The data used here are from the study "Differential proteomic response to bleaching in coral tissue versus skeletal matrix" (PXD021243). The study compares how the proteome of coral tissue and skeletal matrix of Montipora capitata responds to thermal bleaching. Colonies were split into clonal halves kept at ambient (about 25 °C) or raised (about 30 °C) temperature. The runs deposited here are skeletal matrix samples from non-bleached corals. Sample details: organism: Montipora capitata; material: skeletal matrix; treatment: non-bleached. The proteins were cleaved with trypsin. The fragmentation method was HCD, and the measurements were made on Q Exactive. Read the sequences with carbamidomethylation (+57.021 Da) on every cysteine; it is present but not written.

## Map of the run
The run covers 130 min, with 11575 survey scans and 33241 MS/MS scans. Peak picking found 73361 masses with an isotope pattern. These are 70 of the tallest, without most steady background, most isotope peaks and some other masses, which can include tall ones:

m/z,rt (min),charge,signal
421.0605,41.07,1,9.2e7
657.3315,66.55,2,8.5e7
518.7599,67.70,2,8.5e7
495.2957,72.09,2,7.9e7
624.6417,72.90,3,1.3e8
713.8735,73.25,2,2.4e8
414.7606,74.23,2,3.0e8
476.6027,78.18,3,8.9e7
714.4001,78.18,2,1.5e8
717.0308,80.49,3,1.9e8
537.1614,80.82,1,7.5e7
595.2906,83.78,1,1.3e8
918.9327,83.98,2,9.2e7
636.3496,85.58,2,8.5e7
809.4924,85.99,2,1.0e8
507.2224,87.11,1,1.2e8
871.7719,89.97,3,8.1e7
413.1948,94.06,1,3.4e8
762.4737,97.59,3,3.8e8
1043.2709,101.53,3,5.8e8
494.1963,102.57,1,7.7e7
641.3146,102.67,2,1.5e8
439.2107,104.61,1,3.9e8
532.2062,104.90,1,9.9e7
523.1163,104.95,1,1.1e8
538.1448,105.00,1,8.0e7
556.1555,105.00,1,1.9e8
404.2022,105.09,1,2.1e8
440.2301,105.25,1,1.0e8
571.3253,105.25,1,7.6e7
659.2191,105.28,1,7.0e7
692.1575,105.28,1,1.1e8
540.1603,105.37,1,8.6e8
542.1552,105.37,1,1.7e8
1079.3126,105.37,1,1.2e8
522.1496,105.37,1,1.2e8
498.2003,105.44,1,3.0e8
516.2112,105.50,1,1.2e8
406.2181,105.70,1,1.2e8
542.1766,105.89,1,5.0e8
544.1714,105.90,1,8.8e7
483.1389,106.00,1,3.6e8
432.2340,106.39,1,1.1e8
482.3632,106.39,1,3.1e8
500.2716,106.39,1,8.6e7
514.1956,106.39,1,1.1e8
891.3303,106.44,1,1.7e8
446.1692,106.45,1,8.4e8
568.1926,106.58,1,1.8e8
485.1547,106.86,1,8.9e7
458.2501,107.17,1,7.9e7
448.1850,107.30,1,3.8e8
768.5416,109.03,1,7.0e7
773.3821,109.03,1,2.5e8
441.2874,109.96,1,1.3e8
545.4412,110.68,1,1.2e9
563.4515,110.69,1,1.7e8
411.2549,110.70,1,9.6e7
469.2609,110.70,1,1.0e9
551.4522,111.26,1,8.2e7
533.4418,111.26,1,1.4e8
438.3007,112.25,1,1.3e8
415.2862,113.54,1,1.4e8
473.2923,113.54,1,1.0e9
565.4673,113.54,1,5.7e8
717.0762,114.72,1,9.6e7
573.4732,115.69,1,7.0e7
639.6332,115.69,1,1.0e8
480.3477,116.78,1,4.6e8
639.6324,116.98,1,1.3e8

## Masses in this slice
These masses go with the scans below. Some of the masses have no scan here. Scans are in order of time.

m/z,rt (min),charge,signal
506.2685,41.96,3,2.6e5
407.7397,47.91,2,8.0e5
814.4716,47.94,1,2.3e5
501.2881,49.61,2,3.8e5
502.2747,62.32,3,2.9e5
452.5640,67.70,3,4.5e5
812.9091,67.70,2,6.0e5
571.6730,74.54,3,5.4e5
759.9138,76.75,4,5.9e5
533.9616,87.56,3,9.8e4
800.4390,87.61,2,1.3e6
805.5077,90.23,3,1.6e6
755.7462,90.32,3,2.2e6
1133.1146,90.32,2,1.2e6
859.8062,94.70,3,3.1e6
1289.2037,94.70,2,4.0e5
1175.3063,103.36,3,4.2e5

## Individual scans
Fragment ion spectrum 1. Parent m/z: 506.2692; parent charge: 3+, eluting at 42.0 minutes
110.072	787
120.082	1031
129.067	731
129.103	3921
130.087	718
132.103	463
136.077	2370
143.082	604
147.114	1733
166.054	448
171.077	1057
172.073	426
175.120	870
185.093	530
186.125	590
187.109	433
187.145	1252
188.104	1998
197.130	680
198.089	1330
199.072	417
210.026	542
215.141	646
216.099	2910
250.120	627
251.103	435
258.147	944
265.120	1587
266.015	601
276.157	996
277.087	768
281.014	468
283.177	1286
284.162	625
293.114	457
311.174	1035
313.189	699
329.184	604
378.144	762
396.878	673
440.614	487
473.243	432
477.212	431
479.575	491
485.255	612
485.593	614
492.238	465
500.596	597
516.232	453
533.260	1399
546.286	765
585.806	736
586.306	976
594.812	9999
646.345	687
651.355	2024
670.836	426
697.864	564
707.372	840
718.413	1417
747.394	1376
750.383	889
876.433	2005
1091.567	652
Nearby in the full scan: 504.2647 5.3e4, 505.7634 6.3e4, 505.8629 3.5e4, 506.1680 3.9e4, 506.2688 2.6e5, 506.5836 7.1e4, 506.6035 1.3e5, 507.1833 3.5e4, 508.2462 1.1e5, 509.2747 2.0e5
Peak annotations: 147.114 y1 +K, 276.157 y2 +E, 533.260 y4 +QQ[+0.9840], 646.345 y5 +I, 747.394 y6 +T, 876.433 y7 +E, 1091.567 y9 +SK, 546.286 y9²⁺, 594.812 y10²⁺ +P, 396.878 y10³⁺, 651.355 y11²⁺ +L, 216.099 b2 +NT, 329.184 b3 +L, 129.103 y1-H2O, 130.087 y1-NH3, 258.147 y2-H2O, 516.232 y4-NH3, 585.806 y10-H2O²⁺, 198.089 b2-H2O, 199.072 b2-NH3, 311.174 b3-H2O, 188.104 a2, 500.596 parent-NH3³⁺, 185.093 int PS, 187.145 int TL-CO, 197.130 int TL-H2O, 215.141 int TL, 313.189 int PSK, 586.306 y10-H2O²⁺ isotope
Candidate: NTLPSKETIQQ[+0.9840]EK
Est. probability: 75%
Other possibilities: NTLPSKETIQ[+0.9840]QEK (prob. 25%)
Too few site-determining ions to place the modification firmly.

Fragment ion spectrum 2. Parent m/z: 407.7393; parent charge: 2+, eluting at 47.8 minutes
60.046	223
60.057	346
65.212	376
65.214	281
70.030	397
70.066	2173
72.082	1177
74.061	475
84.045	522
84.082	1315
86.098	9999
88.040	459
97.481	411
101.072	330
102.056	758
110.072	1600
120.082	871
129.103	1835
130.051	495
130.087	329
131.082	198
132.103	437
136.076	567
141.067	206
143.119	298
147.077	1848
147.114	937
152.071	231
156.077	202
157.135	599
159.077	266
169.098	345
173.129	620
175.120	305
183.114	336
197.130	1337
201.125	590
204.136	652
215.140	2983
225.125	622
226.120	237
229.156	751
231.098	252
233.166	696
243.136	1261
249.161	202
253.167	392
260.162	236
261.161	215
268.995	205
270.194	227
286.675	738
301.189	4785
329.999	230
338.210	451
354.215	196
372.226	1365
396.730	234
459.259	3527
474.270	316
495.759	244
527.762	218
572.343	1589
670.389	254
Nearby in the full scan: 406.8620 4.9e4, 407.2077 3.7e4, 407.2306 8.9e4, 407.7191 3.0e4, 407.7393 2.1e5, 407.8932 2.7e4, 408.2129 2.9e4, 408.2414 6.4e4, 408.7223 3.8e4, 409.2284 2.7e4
Peak annotations: 147.114 y1 +K, 204.136 y2 +G, 301.189 y3 +P, 372.226 y4 +A, 459.259 y5 +S, 572.343 y6 +L, 286.675 y6²⁺, 243.136 b2 +EL, 129.103 y1-H2O, 130.087 y1-NH3, 354.215 y4-H2O, 225.125 b2-H2O, 338.210 b3-H2O, 102.056 a1, 215.140 a2, 131.082 int SA-CO, 141.067 int SA-H2O, 159.077 int SA, 169.098 int AP, 173.129 int LS-CO, 183.114 int LS-H2O, 201.125 int LS, 226.120 int APG, 60.046 imm. S, 70.066 imm. P, 84.045 imm. E-H2O, 84.082 imm. K-NH3, 86.098 imm. L/I
Candidate: ELLSAPGK
Est. probability: 99%
Other possibilities: nothing close

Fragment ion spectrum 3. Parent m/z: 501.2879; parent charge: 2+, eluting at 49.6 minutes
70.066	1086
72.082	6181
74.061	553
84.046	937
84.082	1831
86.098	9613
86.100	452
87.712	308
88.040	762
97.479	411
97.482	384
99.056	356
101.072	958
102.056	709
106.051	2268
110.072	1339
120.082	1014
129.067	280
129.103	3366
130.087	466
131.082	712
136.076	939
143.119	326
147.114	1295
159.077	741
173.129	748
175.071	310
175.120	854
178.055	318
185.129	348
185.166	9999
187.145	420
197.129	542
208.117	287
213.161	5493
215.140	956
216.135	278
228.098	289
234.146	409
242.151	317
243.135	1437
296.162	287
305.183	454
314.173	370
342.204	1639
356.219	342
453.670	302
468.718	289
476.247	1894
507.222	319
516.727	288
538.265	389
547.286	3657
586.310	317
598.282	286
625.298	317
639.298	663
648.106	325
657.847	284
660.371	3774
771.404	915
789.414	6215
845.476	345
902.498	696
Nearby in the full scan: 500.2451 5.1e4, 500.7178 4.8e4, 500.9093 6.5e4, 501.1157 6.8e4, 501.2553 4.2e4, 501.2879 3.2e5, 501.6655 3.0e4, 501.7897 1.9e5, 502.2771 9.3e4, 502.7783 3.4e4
Peak annotations: 147.114 y1 +K, 234.146 y2 +S, 305.183 y3 +A, 476.247 y5 +GN, 547.286 y6 +A, 660.371 y7 +L, 789.414 y8 +E, 902.498 y9 +L, 213.161 b2 +VL, 342.204 b3 +E, 129.103 y1-H2O, 130.087 y1-NH3, 216.135 y2-H2O, 771.404 y8-H2O, 185.166 a2, 101.072 int AG-CO, 129.067 int AG, 131.082 int AS-CO, 159.077 int AS, 185.129 int LA, 215.140 int LE-CO, 242.151 int LAG, 243.135 int LE, 296.162 int ELA-H2O, 314.173 int ELA, 356.219 int LEL, 72.082 imm. V, 84.046 imm. E-H2O, 84.082 imm. K-NH3, 86.098 imm. L/I, 102.056 imm. E
Candidate: VLELAGNASK
Est. probability: 99%
Other possibilities: nothing close

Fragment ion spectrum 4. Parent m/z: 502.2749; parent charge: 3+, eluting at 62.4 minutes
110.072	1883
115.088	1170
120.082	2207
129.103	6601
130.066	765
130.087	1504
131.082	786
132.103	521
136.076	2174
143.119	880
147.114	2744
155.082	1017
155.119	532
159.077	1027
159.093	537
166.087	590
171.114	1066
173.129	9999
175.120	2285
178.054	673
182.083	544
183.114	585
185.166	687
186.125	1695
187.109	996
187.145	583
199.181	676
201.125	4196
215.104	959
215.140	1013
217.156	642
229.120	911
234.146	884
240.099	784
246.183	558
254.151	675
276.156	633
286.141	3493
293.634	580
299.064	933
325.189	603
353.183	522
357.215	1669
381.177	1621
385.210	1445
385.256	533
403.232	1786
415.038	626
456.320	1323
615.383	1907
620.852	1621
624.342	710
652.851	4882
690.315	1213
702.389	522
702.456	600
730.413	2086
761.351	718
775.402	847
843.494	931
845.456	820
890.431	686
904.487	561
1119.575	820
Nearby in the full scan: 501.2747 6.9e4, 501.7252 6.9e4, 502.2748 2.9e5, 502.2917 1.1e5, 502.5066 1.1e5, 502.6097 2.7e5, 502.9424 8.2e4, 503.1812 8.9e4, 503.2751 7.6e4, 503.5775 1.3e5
Peak annotations: 175.120 y1 +R, 403.232 y3 +LD, 615.383 y5 +IV, 730.413 y6 +D, 843.494 y7 +I, 1119.575 y9 +EM[+15.9949], 624.342 y10²⁺ +K, 652.851 y11²⁺ +G, 702.389 y12²⁺ +V, 201.125 b2 +TV, 775.402 b7, 890.431 b8 +D, 620.852 y11-CH4SO²⁺, 183.114 b2-H2O, 173.129 a2
Candidate: TVGKEM[+15.9949]IDIVLDR
Est. probability: 99%
Other possibilities: nothing close

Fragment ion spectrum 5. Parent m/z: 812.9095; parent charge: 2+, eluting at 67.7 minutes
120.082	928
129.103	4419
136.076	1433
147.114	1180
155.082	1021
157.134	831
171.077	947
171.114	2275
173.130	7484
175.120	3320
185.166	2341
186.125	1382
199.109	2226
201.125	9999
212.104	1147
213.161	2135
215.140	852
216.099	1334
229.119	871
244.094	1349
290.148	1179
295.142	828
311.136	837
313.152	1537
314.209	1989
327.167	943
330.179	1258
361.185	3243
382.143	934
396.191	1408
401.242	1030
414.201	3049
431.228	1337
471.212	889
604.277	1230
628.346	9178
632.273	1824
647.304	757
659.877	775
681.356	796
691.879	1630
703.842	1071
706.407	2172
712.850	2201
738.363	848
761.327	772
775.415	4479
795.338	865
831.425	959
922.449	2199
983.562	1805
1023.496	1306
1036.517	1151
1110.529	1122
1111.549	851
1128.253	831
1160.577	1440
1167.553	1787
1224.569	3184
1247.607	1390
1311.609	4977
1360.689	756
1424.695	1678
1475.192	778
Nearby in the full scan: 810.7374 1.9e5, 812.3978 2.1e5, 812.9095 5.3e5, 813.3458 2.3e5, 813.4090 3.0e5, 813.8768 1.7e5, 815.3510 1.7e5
Peak annotations: 175.120 y1 +R, 290.148 y2 +D, 361.185 y3 +A, 628.346 y6 +PGI, 775.415 y7 +F, 922.449 y8 +M[+15.9949], 1023.496 y9 +T, 1110.529 y10 +S, 1167.553 y11 +G, 1224.569 y12 +G, 1311.609 y13 +S, 1424.695 y14 +L, 712.850 y14²⁺, 201.125 b2 +TV, 314.209 b3 +L, 401.242 b4 +S, 1160.577 y12-CH4SO, 604.277 y12-NH3²⁺, 1247.607 y13-CH4SO, 647.304 y13-H2O²⁺, 1360.689 y14-CH4SO, 703.842 y14-H2O²⁺, 173.130 a2, 155.082 int PG, 171.114 int GI, 185.166 int VL-CO, 213.161 int VL, 120.082 imm. F
Candidate: TVLSGGSTM[+15.9949]FPGIADR
Est. probability: 99%
Other possibilities: nothing close

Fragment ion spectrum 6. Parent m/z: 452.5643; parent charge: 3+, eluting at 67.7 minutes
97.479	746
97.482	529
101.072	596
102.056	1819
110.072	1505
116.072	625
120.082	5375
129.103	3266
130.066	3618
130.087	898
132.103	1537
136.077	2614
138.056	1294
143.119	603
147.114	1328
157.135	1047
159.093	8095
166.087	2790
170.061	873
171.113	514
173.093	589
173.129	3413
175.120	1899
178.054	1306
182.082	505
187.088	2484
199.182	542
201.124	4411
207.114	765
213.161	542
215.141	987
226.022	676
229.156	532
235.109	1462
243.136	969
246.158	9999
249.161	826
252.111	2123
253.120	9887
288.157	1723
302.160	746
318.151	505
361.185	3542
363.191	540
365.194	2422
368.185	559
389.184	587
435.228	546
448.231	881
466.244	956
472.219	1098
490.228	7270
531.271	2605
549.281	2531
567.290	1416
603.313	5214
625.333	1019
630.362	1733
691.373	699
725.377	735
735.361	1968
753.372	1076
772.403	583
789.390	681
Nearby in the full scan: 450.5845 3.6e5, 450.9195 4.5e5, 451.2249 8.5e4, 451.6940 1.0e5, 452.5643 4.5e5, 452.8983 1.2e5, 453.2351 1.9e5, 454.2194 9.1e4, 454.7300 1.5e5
Peak annotations: 175.120 y1 +R, 246.158 y2 +A, 361.185 y3 +D, 490.228 y4 +E, 603.313 y5 +L, 302.160 y5²⁺, 789.390 y6 +W, 252.111 b2 +NH, 365.194 b3 +L, 466.244 b4 +T, 567.290 b5 +T, 753.372 b6 +W, 472.219 y4-H2O, 448.231 b4-H2O, 549.281 b5-H2O, 735.361 b6-H2O, 368.185 b6-H2O²⁺, 725.377 a6, 215.141 int LT, 243.136 int LE, 389.184 int TTW, 102.056 imm. E, 110.072 imm. H, 159.093 imm. W
Candidate: NHLTTWLEDAR
Est. probability: 99%
Other possibilities: nothing close

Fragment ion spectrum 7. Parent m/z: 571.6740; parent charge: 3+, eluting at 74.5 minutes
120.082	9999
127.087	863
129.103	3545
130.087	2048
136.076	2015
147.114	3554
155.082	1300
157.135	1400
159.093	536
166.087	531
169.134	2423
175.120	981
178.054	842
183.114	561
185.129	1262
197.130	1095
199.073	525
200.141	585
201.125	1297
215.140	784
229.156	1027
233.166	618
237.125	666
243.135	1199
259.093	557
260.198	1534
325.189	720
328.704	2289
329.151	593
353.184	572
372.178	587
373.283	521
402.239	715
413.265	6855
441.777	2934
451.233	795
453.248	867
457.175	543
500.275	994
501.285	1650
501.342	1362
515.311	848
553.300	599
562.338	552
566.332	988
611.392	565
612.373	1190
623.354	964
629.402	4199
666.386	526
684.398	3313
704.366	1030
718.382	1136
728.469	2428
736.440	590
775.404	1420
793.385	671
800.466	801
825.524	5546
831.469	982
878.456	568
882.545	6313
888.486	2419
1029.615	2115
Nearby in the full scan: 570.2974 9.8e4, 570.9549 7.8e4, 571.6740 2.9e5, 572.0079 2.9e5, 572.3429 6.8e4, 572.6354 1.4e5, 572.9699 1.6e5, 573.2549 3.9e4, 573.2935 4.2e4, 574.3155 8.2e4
Peak annotations: 147.114 y1 +K, 260.198 y2 +L, 373.283 y3 +I, 501.342 y4 +Q, 629.402 y5 +Q, 728.469 y6 +V, 825.524 y7 +P, 413.265 y7²⁺, 882.545 y8 +G, 441.777 y8²⁺, 1029.615 y9 +F, 515.311 y9²⁺, 800.466 y14²⁺, 185.129 b2 +IA, 684.398 b6, 831.469 b7 +F, 888.486 b8 +G, 129.103 y1-H2O, 130.087 y1-NH3, 612.373 y5-NH3, 553.300 b5-H2O, 666.386 b6-H2O, 157.135 a2, 127.087 int GP-CO, 155.082 int GP, 169.134 int PV-CO, 197.130 int PV, 200.141 int AK, 215.140 int EI-CO, 243.135 int EI, 259.093 int EE, 325.189 int PVQ, 372.178 int EEI, 453.248 int PVQQ, 500.275 int KEEI, 566.332 int PVQQI, 120.082 imm. F
Candidate: IAKEEIFGPVQQILK
Est. probability: 99%
Other possibilities: nothing close

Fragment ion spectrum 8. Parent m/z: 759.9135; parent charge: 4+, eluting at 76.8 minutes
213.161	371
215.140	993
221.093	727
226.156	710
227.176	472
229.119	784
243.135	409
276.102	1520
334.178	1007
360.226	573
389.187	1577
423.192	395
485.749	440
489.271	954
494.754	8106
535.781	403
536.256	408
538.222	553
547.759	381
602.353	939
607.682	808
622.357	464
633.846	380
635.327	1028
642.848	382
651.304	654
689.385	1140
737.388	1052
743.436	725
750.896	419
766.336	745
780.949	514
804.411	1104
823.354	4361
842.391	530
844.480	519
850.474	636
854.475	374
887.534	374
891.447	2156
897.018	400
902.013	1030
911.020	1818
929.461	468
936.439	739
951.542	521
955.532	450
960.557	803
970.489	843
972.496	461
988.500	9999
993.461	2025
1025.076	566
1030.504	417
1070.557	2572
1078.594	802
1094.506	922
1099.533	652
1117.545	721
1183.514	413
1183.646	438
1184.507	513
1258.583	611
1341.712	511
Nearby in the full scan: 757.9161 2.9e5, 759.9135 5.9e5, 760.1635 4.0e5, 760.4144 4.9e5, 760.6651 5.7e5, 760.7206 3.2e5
Peak annotations: 360.226 y3 +NVK, 489.271 y4 +E, 602.353 y5 +I, 689.385 y6 +S, 804.411 y7 +D, 891.447 y8 +S, 988.500 y9 +P, 494.754 y9²⁺, 1117.545 y10 +E, 276.102 b2 +M[+15.9949]Q, 389.187 b3 +I, 536.256 b4 +F, 635.327 b5 +V, 1078.594 b9, 911.020 b16²⁺, 607.682 b16³⁺, 960.557 b17²⁺ +V, 1025.076 b18²⁺ +E, 970.489 y9-H2O, 485.749 y9-H2O²⁺, 1099.533 y10-H2O, 780.949 b14-H2O²⁺, 902.013 b16-H2O²⁺, 951.542 b17-H2O²⁺, 215.140 int TL, 229.119 int EV, 243.135 int LE
Candidate: M[+15.9949]QIFVKTLTGKTITLEVEPSDSIENVK
Est. probability: 99%
Other possibilities: nothing close

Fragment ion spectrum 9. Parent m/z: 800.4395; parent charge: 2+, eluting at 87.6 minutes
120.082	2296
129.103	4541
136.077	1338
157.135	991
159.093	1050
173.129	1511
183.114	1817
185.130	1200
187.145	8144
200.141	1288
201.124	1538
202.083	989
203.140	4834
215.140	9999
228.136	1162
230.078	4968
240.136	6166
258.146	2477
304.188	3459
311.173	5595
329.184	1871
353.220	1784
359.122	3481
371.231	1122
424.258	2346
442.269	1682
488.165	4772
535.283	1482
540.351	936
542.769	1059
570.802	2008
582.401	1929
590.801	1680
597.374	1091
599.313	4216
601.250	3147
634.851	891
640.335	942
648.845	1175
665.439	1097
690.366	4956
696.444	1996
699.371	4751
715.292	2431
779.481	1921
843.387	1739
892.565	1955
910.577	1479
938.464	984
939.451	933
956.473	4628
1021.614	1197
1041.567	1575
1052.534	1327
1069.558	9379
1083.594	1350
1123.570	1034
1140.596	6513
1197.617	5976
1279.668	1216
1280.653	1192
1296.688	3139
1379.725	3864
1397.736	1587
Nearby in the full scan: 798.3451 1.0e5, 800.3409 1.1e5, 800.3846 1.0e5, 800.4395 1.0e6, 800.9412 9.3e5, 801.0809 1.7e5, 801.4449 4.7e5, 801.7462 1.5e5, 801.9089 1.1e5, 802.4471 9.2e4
Peak annotations: 203.140 y2 +IA, 304.188 y3 +T, 230.078 b2 +ND, 359.122 b3 +E, 488.165 b4 +E, 601.250 b5 +L, 715.292 b6 +N, 843.387 b7 +K, 956.473 b8 +L, 1069.558 b9 +L, 535.283 b9²⁺, 1296.688 b12 +GGI, 648.845 b12²⁺, 1397.736 b13 +T, 699.371 b13²⁺, 185.130 y2-H2O, 938.464 b8-H2O, 939.451 b8-NH3, 1052.534 b9-NH3, 1279.668 b12-NH3, 640.335 b12-NH3²⁺, 1379.725 b13-H2O, 690.366 b13-H2O²⁺, 202.083 a2, 1041.567 a9, 187.145 int IT-CO, 200.141 int LN-CO, 215.140 int IT, 228.136 int LN, 329.184 int GGIT
Candidate: NDEELNKLLGGITIA
Est. probability: 99%
Other possibilities: nothing close

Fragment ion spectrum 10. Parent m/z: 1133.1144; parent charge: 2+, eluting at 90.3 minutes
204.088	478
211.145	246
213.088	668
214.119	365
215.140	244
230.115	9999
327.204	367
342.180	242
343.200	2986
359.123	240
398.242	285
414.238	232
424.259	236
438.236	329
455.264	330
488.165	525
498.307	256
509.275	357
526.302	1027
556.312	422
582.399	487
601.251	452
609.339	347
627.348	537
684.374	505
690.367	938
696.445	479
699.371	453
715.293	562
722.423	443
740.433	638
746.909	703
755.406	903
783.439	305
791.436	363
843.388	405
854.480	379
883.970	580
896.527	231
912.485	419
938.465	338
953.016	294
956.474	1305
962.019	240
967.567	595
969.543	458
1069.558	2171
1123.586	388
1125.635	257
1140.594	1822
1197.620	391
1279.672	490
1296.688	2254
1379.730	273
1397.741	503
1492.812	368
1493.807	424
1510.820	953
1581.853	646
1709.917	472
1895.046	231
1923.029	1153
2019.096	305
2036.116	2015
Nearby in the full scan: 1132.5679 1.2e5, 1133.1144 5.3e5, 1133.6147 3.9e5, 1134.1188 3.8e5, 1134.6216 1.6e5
Relative to scan 9, this peptide measures about 665.35 Da heavier. Recurring here: that scan's b5, b6, b7, b8, b9, b12, b13 and b13²⁺. Shifted by that mass: scan 9's y3 to 969.543 (y10 here).
Peak annotations: 230.115 y2 +PN, 343.200 y3 +L, 556.312 y6 +GGV, 684.374 y7 +Q, 755.406 y8 +A, 969.543 y10 +TI, 359.123 b3 +NDE, 488.165 b4 +E, 601.251 b5 +L, 715.293 b6 +N, 843.388 b7 +K, 956.474 b8 +L, 1069.558 b9 +L, 1296.688 b12 +GGI, 1397.741 b13 +T, 699.371 b13²⁺, 1510.820 b14 +I, 1581.853 b15 +A, 791.436 b15²⁺, 1709.917 b16 +Q, 883.970 b17²⁺ +G, 912.485 b18²⁺ +G, 1923.029 b19 +V, 962.019 b19²⁺, 2036.116 b20 +L, 213.088 y2-NH3, 424.259 y4-H2O, 938.465 b8-H2O, 1279.672 b12-NH3, 1379.730 b13-H2O, 690.367 b13-H2O²⁺, 1492.812 b14-H2O, 1493.807 b14-NH3, 746.909 b14-H2O²⁺, 953.016 b19-H2O²⁺, 2019.096 b20-NH3, 1895.046 a19, 211.145 int LP, 214.119 int GGV, 215.140 int IT, 327.204 int GGVL, 342.180 int QGGV, 414.238 int TIAQ
Candidate: NDEELNKLLGGITIAQGGVLPN
Est. probability: 99%
Other possibilities: nothing close

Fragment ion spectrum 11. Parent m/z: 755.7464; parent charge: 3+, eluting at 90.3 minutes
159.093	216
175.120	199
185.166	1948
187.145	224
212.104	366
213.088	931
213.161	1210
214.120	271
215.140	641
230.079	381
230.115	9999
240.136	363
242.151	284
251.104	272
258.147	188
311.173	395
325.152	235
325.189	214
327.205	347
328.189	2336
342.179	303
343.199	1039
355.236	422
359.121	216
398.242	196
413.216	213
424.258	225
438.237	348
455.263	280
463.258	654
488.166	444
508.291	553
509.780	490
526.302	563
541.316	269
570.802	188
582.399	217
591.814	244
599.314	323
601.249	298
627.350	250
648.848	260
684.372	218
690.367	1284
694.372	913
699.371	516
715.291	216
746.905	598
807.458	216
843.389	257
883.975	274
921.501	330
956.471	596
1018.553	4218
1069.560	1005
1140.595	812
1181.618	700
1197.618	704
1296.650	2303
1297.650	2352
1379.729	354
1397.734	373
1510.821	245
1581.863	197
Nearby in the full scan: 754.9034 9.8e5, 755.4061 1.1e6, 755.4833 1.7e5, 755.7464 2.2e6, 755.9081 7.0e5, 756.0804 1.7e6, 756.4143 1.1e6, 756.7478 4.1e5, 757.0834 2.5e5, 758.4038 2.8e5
The same neutral mass as scan 10, at another charge and at about the same time. The peaks in common include that scan's b13, b13²⁺, b14, b15, b17²⁺, y2, y3 and y7.
Peak annotations: 230.115 y2 +PN, 343.199 y3 +L, 684.372 y7, 230.079 b2 +ND, 359.121 b3 +E, 488.166 b4 +E, 601.249 b5 +L, 715.291 b6 +N, 843.389 b7 +K, 956.471 b8 +L, 1069.560 b9 +L, 648.848 b12²⁺ +GGI, 1397.734 b13 +T, 699.371 b13²⁺, 1510.821 b14 +I, 1581.863 b15 +A, 883.975 b17²⁺ +QG, 1018.553 b20²⁺ +GVL, 212.104 y2-H2O, 213.088 y2-NH3, 325.189 y3-H2O, 424.258 y4-H2O, 1379.729 b13-H2O, 690.367 b13-H2O²⁺, 746.905 b14-H2O²⁺, 185.166 int VL-CO, 187.145 int IT-CO, 213.161 int VL, 214.120 int GGV, 215.140 int IT, 327.205 int GGVL, 342.179 int QGGV
Candidate: NDEELNKLLGGITIAQGGVLPN
Est. probability: 99%
Other possibilities: nothing close

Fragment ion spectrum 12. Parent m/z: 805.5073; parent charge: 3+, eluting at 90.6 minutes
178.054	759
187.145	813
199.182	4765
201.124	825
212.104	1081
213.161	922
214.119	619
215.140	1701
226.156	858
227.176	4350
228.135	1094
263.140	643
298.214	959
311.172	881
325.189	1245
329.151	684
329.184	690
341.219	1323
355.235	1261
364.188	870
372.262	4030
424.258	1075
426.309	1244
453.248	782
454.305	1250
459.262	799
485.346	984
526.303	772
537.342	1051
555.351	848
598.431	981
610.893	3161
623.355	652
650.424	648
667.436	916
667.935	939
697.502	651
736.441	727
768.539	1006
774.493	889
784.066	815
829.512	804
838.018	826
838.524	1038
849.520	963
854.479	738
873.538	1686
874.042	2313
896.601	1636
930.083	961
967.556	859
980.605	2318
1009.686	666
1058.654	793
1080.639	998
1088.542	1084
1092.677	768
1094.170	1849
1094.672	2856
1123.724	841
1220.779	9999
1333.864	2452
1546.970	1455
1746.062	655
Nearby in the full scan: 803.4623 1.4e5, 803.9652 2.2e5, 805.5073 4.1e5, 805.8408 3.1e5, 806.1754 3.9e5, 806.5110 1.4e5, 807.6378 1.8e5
Peak annotations: 372.262 y3 +PKK, 485.346 y4 +L, 598.431 y5 +L, 697.502 y6 +V, 768.539 y7 +A, 896.601 y8 +Q, 1009.686 y9 +I, 1123.724 y10 +N, 1220.779 y11 +P, 610.893 y11²⁺, 1333.864 y12 +L, 667.436 y12²⁺, 1546.970 y15 +GGV, 838.018 y16²⁺ +Q, 1746.062 y17 +A, 873.538 y17²⁺, 930.083 y18²⁺ +I, 980.605 y19²⁺ +T, 1094.170 y22²⁺ +GGI, 227.176 b2 +LL, 341.219 b4 +GG, 454.305 b5 +I, 555.351 b6 +T, 1080.639 b12, 355.235 y3-NH3, 829.512 y16-NH3²⁺, 537.342 b6-H2O, 650.424 b7-H2O, 849.520 b9-H2O, 199.182 a2, 426.309 a5, 187.145 int IT-CO, 212.104 int PN, 213.161 int VL, 214.119 int GGV, 215.140 int IT, 226.156 int PK, 228.135 int NI, 325.189 int LPN, 329.184 int GGIT, 424.258 int VLPN, 453.248 int PNIQ, 623.355 int PNIQAV, 667.935 y12²⁺ isotope, 838.524 y16²⁺ isotope, 874.042 y17²⁺ isotope, 1094.672 y22²⁺ isotope
Candidate: LLGGITIAQGGVLPNIQAVLLPKK as its M+1 isotope
Est. probability: 99%
Other possibilities: nothing close

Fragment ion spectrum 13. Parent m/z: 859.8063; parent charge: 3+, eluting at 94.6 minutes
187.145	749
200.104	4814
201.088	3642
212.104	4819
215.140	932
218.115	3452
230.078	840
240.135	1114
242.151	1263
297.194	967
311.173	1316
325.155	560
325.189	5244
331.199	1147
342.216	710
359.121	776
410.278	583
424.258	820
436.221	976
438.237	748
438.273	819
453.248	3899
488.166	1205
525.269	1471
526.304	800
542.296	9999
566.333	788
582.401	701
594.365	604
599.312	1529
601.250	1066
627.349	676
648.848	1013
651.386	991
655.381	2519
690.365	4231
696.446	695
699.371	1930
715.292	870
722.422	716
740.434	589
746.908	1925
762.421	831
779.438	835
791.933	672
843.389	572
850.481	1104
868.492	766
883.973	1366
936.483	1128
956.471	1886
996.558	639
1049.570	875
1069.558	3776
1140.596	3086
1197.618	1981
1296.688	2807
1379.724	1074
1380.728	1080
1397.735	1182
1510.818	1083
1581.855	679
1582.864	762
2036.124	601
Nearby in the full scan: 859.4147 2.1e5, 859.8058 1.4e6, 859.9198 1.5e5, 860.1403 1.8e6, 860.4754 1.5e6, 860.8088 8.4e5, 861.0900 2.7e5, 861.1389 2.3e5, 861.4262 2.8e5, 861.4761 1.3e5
Relative to scan 11, this peptide measures about 312.18 Da heavier. Shared peaks include scan 11's b8, b9, b12²⁺, b13, b13²⁺, b14, b15 and b17²⁺. Shifted by that mass: that scan's y2 to 542.296 (y5 here), y3 to 655.381 (y6 here), y7 to 996.558 (y10 here).
Peak annotations: 218.115 y2 +QA, 331.199 y3 +I, 542.296 y5 +PN, 655.381 y6 +L, 868.492 y9 +GGV, 996.558 y10 +Q, 740.434 y22³⁺, 230.078 b2 +ND, 359.121 b3 +E, 488.166 b4 +E, 601.250 b5 +L, 715.292 b6 +N, 843.389 b7 +K, 956.471 b8 +L, 1069.558 b9 +L, 1296.688 b12 +GGI, 648.848 b12²⁺, 1397.735 b13 +T, 699.371 b13²⁺, 1510.818 b14 +I, 1581.855 b15 +A, 883.973 b17²⁺ +QG, 2036.124 b20 +GVL, 200.104 y2-H2O, 201.088 y2-NH3, 525.269 y5-NH3, 1379.724 b13-H2O, 690.365 b13-H2O²⁺, 746.908 b14-H2O²⁺, 187.145 int IT-CO, 212.104 int PN, 215.140 int IT, 242.151 int IQ, 325.189 int LPN, 424.258 int VLPN, 438.273 int LPNI, 453.248 int PNIQ, 1380.728 b13-H2O isotope, 1582.864 b15 isotope
Candidate: NDEELNKLLGGITIAQGGVLPNIQA
Est. probability: 99%
Other possibilities: nothing close

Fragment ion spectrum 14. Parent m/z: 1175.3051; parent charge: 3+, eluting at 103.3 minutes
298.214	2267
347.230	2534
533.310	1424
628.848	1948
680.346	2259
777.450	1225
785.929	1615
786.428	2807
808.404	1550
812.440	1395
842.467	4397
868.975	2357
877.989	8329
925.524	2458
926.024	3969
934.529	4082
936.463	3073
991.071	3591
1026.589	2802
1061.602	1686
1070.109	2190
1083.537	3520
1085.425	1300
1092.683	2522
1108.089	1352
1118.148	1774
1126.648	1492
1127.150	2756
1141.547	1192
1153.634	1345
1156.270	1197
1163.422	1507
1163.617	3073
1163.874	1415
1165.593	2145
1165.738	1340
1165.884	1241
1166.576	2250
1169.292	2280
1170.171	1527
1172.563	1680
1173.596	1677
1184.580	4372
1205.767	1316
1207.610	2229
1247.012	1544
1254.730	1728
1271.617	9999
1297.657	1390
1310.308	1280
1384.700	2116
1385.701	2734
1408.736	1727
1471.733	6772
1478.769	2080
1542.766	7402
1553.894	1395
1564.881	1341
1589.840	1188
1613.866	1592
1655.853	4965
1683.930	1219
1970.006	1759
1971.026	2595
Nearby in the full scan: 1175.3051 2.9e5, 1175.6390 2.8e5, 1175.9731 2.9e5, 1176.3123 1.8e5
Peak annotations: 347.230 y3 +ISK, 533.310 y4 +W, 680.346 y5 +M[+15.9949], 808.404 y6 +Q, 936.463 y7 +Q, 1083.537 y8 +F, 1184.580 y9 +T, 1271.617 y10 +S, 1384.700 y11 +L, 1471.733 y12 +S, 1542.766 y13 +A, 1655.853 y14 +L, 1970.006 y18, 298.214 b3 +IIA, 1254.730 b11, 1553.894 b13 +WI, 877.989 b16²⁺ +GGS, 934.529 b17²⁺ +I, 991.071 b18²⁺ +L, 1026.589 b19²⁺ +A, 1070.109 b20²⁺ +S, 1126.648 b21²⁺ +L, 1170.171 b22²⁺ +S, 1166.576 y9-H2O, 1207.610 y10-CH4SO, 1478.769 y13-CH4SO, 868.975 b16-H2O²⁺, 925.524 b17-H2O²⁺, 926.024 b17-NH3²⁺, 1061.602 b20-NH3²⁺, 1153.634 parent-CH4SO³⁺, 1169.292 parent-NH3³⁺, 1127.150 b21²⁺ isotope, 1385.701 y11 isotope
Candidate: IIAPPERKYSVWIGGSILASLSTFQQM[+15.9949]WISK as its M+1 isotope
Est. probability: 99%
Other possibilities: nothing close

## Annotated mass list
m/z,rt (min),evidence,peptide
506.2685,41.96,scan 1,NTLPSKETIQQ[+0.9840]EK (site uncertain)
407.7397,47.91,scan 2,ELLSAPGK
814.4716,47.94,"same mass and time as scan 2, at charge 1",ELLSAPGK
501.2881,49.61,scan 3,VLELAGNASK
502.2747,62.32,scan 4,TVGKEM[+15.9949]IDIVLDR
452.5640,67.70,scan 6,NHLTTWLEDAR
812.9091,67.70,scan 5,TVLSGGSTM[+15.9949]FPGIADR
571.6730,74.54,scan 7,IAKEEIFGPVQQILK
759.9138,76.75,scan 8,M[+15.9949]QIFVKTLTGKTITLEVEPSDSIENVK
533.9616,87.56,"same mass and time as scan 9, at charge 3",NDEELNKLLGGITIA
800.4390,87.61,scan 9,NDEELNKLLGGITIA
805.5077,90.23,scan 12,LLGGITIAQGGVLPNIQAVLLPKK as its M+1 isotope
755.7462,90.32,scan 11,NDEELNKLLGGITIAQGGVLPN
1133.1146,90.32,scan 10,NDEELNKLLGGITIAQGGVLPN
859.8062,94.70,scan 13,NDEELNKLLGGITIAQGGVLPNIQA
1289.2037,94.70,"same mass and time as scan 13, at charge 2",NDEELNKLLGGITIAQGGVLPNIQA
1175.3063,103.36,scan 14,IIAPPERKYSVWIGGSILASLSTFQQM[+15.9949]WISK as its M+1 isotope